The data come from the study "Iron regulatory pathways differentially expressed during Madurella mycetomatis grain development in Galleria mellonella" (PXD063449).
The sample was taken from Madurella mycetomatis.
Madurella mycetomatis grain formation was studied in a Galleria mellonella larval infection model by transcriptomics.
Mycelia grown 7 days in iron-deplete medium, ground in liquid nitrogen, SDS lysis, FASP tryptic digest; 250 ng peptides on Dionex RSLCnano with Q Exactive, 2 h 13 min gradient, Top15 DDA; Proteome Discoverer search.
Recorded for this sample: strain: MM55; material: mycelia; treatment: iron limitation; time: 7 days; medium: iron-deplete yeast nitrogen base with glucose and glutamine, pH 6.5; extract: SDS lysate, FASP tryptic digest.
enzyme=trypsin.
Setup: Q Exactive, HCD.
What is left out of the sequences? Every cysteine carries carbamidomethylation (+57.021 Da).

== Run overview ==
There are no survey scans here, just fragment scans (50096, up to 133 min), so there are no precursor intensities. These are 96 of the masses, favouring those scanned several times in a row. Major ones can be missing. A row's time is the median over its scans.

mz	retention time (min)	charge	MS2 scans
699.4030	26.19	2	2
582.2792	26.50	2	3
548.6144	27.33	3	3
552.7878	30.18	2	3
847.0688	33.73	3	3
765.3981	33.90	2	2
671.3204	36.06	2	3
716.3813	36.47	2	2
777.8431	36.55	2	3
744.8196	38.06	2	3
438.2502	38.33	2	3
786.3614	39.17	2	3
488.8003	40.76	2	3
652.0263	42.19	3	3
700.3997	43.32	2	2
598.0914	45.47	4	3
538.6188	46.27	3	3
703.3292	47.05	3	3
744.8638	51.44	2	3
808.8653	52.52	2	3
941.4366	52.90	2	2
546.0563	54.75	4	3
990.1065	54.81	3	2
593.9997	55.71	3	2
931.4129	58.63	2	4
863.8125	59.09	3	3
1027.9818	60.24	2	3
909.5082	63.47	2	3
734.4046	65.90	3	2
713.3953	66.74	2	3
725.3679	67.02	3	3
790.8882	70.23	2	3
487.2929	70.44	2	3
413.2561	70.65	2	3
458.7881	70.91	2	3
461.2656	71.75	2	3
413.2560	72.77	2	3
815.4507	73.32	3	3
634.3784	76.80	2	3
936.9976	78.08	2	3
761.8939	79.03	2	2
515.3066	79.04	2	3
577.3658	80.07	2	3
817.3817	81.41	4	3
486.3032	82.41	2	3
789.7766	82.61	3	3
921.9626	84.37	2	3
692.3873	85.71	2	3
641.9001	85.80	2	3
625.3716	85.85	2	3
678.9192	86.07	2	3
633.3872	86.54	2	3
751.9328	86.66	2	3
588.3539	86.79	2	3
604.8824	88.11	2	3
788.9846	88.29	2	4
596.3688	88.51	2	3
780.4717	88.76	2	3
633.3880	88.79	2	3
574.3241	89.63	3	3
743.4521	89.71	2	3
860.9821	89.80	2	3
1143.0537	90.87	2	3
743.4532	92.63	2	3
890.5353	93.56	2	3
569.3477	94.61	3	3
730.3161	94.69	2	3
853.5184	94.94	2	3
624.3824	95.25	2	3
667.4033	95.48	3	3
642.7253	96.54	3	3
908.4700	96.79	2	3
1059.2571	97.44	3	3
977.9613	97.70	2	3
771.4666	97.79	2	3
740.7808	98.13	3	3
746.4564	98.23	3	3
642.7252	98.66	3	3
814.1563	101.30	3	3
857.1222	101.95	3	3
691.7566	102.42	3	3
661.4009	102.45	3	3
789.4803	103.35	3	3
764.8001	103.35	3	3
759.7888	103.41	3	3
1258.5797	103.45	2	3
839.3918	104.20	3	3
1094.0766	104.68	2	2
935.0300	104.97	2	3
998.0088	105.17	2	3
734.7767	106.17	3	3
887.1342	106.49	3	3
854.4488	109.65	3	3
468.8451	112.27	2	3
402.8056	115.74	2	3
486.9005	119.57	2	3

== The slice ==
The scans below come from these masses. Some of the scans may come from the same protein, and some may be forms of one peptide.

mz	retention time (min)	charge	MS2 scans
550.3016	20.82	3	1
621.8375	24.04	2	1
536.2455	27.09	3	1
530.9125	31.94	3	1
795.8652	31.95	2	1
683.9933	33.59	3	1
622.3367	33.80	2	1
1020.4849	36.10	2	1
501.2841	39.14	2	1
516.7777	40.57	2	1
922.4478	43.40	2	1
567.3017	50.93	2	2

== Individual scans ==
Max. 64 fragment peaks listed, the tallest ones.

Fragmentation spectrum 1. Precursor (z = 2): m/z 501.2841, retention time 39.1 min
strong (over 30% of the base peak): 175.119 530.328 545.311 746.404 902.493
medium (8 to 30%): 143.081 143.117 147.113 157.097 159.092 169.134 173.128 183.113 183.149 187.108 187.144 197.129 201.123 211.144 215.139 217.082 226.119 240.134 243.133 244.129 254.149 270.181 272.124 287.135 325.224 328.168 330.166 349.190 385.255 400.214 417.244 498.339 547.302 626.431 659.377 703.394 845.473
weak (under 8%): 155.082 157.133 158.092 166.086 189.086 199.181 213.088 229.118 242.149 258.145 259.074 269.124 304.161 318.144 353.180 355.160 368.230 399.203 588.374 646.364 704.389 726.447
Peptide call: VGVSEILER, probability 99%
Source protein: Splicing factor 3B subunit 1 (MMYC01_206492, A0A175W3P5)
Fragment ions:
y1+	175.119
y2+	304.161
y3+	417.244
y4+	530.328
y5+	659.377
y6+	746.404
y7+	845.473
y8+	902.493
b2+	157.097
y1-NH3+	158.092
y2-NH3+	287.135
int GVS-H2O	226.119
int GVS	244.129
int SEI	330.166

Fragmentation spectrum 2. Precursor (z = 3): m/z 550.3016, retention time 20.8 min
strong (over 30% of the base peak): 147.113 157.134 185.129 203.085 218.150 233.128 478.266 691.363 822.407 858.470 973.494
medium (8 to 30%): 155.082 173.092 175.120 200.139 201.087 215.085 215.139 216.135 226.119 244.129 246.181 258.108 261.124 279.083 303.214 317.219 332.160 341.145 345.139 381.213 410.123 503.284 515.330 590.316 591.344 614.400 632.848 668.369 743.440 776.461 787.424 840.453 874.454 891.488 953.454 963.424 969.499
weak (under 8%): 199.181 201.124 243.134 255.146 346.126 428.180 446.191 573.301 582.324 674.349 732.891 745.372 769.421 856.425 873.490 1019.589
Peptide call: ALEATGSKDGKIPYAK, probability 99%
Source protein: Peptidyl-prolyl cis-trans isomerase (MMYC01_203505, A0A175W703)
Fragment ions:
y1+	147.113
y2+	218.150
y3+	381.213
y4+	478.266
y7+	776.461
y8+	891.488
y9+	1019.589
y11++	582.324
y12++	632.848
y13++	668.369
y14++	732.891
b2+	185.129
y2-H2O+	200.139
y2-NH3+	201.124
y8-H2O+	873.490
a2+	157.134
int PYA	332.160

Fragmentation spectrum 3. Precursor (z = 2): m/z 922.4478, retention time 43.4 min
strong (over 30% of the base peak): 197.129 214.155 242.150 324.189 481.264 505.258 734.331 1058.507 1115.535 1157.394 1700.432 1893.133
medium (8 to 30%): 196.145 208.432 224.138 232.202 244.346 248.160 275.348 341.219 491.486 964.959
Peptide call: QLVDCIGPNLNDEQTK, probability 90%
Source protein: Splicing factor 3B subunit 1 (MMYC01_206492, A0A175W3P5)
Fragment ions:
y2+	248.160
y4+	505.258
y6+	734.331
y9+	1058.507
y10+	1115.535
b2+	242.150
b3+	341.219
b2-H2O+	224.138
b3-NH3+	324.189
a2+	214.155

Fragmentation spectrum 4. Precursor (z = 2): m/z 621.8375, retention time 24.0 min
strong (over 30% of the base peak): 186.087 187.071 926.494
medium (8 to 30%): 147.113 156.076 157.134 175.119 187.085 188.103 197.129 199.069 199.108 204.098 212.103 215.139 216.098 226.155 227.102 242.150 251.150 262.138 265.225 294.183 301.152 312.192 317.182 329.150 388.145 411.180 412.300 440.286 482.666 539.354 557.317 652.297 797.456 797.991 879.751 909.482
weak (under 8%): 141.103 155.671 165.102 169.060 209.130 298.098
Peptide call: KPTIVNSGEIQG, probability 99%
Source protein: Peptidyl-prolyl cis-trans isomerase (MMYC01_203505, A0A175W703)
Fragment ions:
y2+	204.098
y3+	317.182
b2+	226.155
b4+	440.286
b5+	539.354
b8+	797.456
b9+	926.494
y2-H2O+	186.087
y2-NH3+	187.071
b2-NH3+	209.130
int PTI-H2O	294.183
int VNS	301.152
int PTI	312.192
int NSGE	388.145

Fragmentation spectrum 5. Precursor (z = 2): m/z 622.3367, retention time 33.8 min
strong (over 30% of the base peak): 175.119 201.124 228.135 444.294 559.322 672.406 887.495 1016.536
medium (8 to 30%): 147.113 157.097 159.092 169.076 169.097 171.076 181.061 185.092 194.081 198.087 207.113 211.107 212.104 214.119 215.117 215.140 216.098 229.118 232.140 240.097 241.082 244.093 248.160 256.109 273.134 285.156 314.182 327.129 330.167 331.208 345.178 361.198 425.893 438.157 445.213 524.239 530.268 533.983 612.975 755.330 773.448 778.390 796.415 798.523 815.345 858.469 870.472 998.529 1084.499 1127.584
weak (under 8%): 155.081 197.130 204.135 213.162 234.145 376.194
Peptide call: VQENTIDLVGR, probability 99%
Source protein: Splicing factor 3B subunit 1 (MMYC01_206492, A0A175W3P5)
Fragment ions:
y1+	175.119
y2+	232.140
y3+	331.208
y4+	444.294
y5+	559.322
y6+	672.406
y7+	773.448
y8+	887.495
y9+	1016.536
b2+	228.135
y2-NH3+	215.117
y3-NH3+	314.182
y8-NH3+	870.472
y9-H2O+	998.529
b2-NH3+	211.107
int VG	157.097
int TI-H2O	197.130
int NT-H2O	198.087
int ID-CO	201.124
int LV	213.162
int TI	215.140
int NT	216.098
int ID	229.118
int EN	244.093
int TID	330.167

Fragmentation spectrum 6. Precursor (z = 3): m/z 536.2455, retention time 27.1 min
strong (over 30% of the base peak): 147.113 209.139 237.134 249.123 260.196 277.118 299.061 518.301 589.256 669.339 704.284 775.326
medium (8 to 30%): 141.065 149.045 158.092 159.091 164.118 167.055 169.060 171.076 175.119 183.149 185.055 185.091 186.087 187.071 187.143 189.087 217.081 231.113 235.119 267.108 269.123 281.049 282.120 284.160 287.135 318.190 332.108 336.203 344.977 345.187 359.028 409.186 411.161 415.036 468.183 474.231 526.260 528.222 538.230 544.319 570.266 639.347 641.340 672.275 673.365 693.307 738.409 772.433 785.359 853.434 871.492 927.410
Peptide call: HVVFGEVADDESM[Oxidation]R, probability 90%
Source protein: Peptidyl-prolyl cis-trans isomerase (MMYC01_203505, A0A175W703)
Fragment ions:
y1+	175.119
y3+	409.186
y4+	538.230
b2+	237.134
b3+	336.203
b6+	669.339
y1-NH3+	158.092
y3-CH4SO+	345.187
y4-CH4SO+	474.231
y5-CH4SO+	589.256
y6-CH4SO+	704.284
y7-CH4SO+	775.326
y7-H2O++	411.161
b3-H2O+	318.190
a2+	209.139
a6+	641.340

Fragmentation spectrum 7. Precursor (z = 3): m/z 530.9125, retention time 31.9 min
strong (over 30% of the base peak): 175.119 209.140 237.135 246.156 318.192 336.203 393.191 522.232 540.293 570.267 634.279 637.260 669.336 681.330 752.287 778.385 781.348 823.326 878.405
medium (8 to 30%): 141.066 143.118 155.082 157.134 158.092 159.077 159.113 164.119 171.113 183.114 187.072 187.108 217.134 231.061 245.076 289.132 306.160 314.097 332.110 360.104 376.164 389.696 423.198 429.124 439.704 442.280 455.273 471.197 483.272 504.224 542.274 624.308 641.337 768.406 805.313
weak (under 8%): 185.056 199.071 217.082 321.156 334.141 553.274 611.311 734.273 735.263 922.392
Against scan 6, this peptide measures about 16.00 Da lighter. Shared peaks include that scan's b2+, b3+, b6+ and y1+. Shifted by that mass: that scan's y3+ to 393.191, y4+ to 522.232.
Peptide call: HVVFGEVADDESMR, probability 99%
Source protein: Peptidyl-prolyl cis-trans isomerase (MMYC01_203505, A0A175W703)
Fragment ions:
y1+	175.119
y2+	306.160
y3+	393.191
y4+	522.232
y5+	637.260
y6+	752.287
y7+	823.326
y8+	922.392
b2+	237.135
b3+	336.203
b4+	483.272
b5+	540.293
b6+	669.336
b7+	768.406
y1-NH3+	158.092
y2-NH3+	289.132
y3-NH3+	376.164
y4-H2O+	504.224
y6-H2O+	734.273
y6-NH3+	735.263
y7-H2O+	805.313
b3-H2O+	318.192
b12-H2O++	634.279
a2+	209.140
a4+	455.273
a6+	641.337
int VA-CO	143.118
int GE-CO	159.077
int VA	171.113
int GE	187.072
int ES-H2O	199.071
int ES	217.082
int DD	231.061
int DE	245.076
int DES-H2O	314.097
int DES	332.110
int FGE	334.141
int DDE	360.104

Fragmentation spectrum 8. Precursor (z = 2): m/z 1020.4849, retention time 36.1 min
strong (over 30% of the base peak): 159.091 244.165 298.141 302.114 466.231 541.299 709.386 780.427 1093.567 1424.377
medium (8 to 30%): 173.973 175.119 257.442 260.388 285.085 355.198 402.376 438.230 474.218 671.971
Peptide call: WDVASTDTAGGQAAPAPAEPK, probability 90%
Source protein: Splicing factor 3B subunit 1 (MMYC01_206492, A0A175W3P5)
Fragment ions:
y2+	244.165
y5+	541.299
y7+	709.386
y8+	780.427
y12+	1093.567
b2+	302.114
y3-H2O+	355.198
int PAE	298.141
int PAPAE	466.231
immonium W	159.091

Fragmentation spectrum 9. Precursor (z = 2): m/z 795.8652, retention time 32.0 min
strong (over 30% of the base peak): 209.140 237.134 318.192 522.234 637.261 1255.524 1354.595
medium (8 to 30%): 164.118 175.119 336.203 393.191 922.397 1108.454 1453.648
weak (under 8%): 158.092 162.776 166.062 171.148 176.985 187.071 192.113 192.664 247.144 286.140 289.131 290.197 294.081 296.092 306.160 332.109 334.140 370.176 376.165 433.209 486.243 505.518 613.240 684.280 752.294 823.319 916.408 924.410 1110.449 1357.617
Same neutral mass as scan 7, in a different charge state and at about the same time. The peaks in common include that scan's y1+, y2+, y3+, y4+, y5+, y6+, y7+ and y8+.
Peptide call: HVVFGEVADDESMR, probability 99%
Source protein: Peptidyl-prolyl cis-trans isomerase (MMYC01_203505, A0A175W703)
Fragment ions:
y1+	175.119
y2+	306.160
y3+	393.191
y4+	522.234
y5+	637.261
y6+	752.294
y7+	823.319
y8+	922.397
y10+	1108.454
y11+	1255.524
y12+	1354.595
y13+	1453.648
b2+	237.134
b3+	336.203
y1-NH3+	158.092
y2-NH3+	289.131
y3-NH3+	376.165
b3-H2O+	318.192
a2+	209.140
int GE	187.071
int VF	247.144
int GEV	286.140
int DES	332.109
int FGE	334.140
int VFGE	433.209

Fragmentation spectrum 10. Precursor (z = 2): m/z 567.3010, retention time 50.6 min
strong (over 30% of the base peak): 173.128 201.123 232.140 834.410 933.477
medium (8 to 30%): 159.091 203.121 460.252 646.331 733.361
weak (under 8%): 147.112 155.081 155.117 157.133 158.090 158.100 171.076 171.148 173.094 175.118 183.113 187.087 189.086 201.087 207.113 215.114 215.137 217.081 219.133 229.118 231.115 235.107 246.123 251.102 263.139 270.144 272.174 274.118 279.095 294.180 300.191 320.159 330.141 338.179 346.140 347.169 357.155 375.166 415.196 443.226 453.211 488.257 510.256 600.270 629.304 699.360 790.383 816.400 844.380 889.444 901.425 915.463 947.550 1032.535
Peptide call: TVVTSWLDGR, probability 99%
Source protein: Peptidyl-prolyl cis-trans isomerase (MMYC01_203505, A0A175W703)
Fragment ions:
y1+	175.118
y2+	232.140
y3+	347.169
y4+	460.252
y5+	646.331
y6+	733.361
y7+	834.410
y8+	933.477
b2+	201.123
b3+	300.191
y1-NH3+	158.090
y2-NH3+	215.114
y3-NH3+	330.141
y4-NH3+	443.226
y5-NH3+	629.304
y7-H2O+	816.400
y8-H2O+	915.463
b2-H2O+	183.113
a2+	173.128
int TS-H2O	171.076
int TS	189.086
int LD	229.118
int SW-CO	246.123
int SW	274.118
int TSW-H2O	357.155
int TSW	375.166
int WLD	415.196
immonium W	159.091

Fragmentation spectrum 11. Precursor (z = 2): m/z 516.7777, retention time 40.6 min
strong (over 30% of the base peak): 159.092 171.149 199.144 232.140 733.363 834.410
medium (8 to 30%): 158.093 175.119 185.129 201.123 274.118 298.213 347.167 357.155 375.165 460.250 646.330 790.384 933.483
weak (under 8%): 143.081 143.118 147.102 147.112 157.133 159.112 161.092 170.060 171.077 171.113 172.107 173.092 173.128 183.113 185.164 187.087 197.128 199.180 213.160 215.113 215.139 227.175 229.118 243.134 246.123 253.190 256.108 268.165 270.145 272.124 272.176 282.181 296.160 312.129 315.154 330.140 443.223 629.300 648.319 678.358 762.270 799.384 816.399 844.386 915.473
Against scan 10, this peptide measures about 101.05 Da lighter. Shared peaks include that scan's y1+, y2+, y3+, y4+, y5+, y6+, y7+ and y8+. Shifted by that mass: scan 10's b3+ to 199.144 (b2+ here).
Peptide call: VVTSWLDGR, probability 99%
Source protein: Peptidyl-prolyl cis-trans isomerase (MMYC01_203505, A0A175W703)
Fragment ions:
y1+	175.119
y2+	232.140
y3+	347.167
y4+	460.250
y5+	646.330
y6+	733.363
y7+	834.410
y8+	933.483
b2+	199.144
y1-NH3+	158.093
y2-NH3+	215.113
y3-NH3+	330.140
y4-NH3+	443.223
y5-NH3+	629.300
y5-NH3++	315.154
y7-H2O+	816.399
y8-H2O+	915.473
b3-H2O+	282.181
a2+	171.149
int VT-CO	173.128
int VT-H2O	183.113
int VT	201.123
int LD	229.118
int SW-CO	246.123
int SW-H2O	256.108
int SW	274.118
int TSW-H2O	357.155
int TSW	375.165
immonium W	159.092

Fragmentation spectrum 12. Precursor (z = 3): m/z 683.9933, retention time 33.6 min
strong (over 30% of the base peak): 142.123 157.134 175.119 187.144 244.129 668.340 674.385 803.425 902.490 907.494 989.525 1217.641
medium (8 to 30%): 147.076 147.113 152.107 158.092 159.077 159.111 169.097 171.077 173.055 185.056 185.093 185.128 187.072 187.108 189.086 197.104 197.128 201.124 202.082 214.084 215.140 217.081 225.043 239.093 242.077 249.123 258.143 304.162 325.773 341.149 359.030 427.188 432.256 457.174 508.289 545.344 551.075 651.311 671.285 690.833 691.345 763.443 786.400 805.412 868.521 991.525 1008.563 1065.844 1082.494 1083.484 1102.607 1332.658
Peptide call: LTDGSNEDDLSVEELKER via the M+1 peak, probability 99%
Source protein: Splicing factor 3B subunit 1 (MMYC01_206492, A0A175W3P5)
Fragment ions:
y1+	175.119
y2+	304.162
y3+	432.256
y4+	545.344
y5+	674.385
y6+	803.425
y7+	902.490
y8+	989.525
y9+	1102.607
y10+	1217.641
y11+	1332.658
b2+	215.140
y1-NH3+	158.092
y6-NH3+	786.400
b2-H2O+	197.128
a2+	187.144

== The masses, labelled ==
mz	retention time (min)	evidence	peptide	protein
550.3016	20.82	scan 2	ALEATGSKDGKIPYAK	Peptidyl-prolyl cis-trans isomerase (A0A175W703)
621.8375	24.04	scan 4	KPTIVNSGEIQG	Peptidyl-prolyl cis-trans isomerase (A0A175W703)
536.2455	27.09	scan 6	HVVFGEVADDESM[Oxidation]R	Peptidyl-prolyl cis-trans isomerase (A0A175W703)
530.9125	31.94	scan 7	HVVFGEVADDESMR	Peptidyl-prolyl cis-trans isomerase (A0A175W703)
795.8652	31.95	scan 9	HVVFGEVADDESMR	Peptidyl-prolyl cis-trans isomerase (A0A175W703)
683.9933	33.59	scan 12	LTDGSNEDDLSVEELKER via the M+1 peak	Splicing factor 3B subunit 1 (A0A175W3P5)
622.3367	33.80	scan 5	VQENTIDLVGR	Splicing factor 3B subunit 1 (A0A175W3P5)
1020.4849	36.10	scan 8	WDVASTDTAGGQAAPAPAEPK	Splicing factor 3B subunit 1 (A0A175W3P5)
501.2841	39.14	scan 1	VGVSEILER	Splicing factor 3B subunit 1 (A0A175W3P5)
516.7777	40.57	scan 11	VVTSWLDGR	Peptidyl-prolyl cis-trans isomerase (A0A175W703)
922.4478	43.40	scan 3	QLVDCIGPNLNDEQTK	Splicing factor 3B subunit 1 (A0A175W3P5)
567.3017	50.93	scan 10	TVVTSWLDGR	Peptidyl-prolyl cis-trans isomerase (A0A175W703)

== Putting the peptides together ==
- Scans 1, 3, 5, 8 and 12: 5 peptides of Splicing factor 3B subunit 1 (MMYC01_206492, A0A175W3P5). These scans cover residues 226-246, 396-413, 603-618, 762-770 and 949-959 of its 1219 residues.
- Scans 2, 4, 6, 7, 9, 10 and 11: 5 peptides of Peptidyl-prolyl cis-trans isomerase (MMYC01_203505, A0A175W703). These scans cover residues 140-163 and 167-194 of its 194 residues.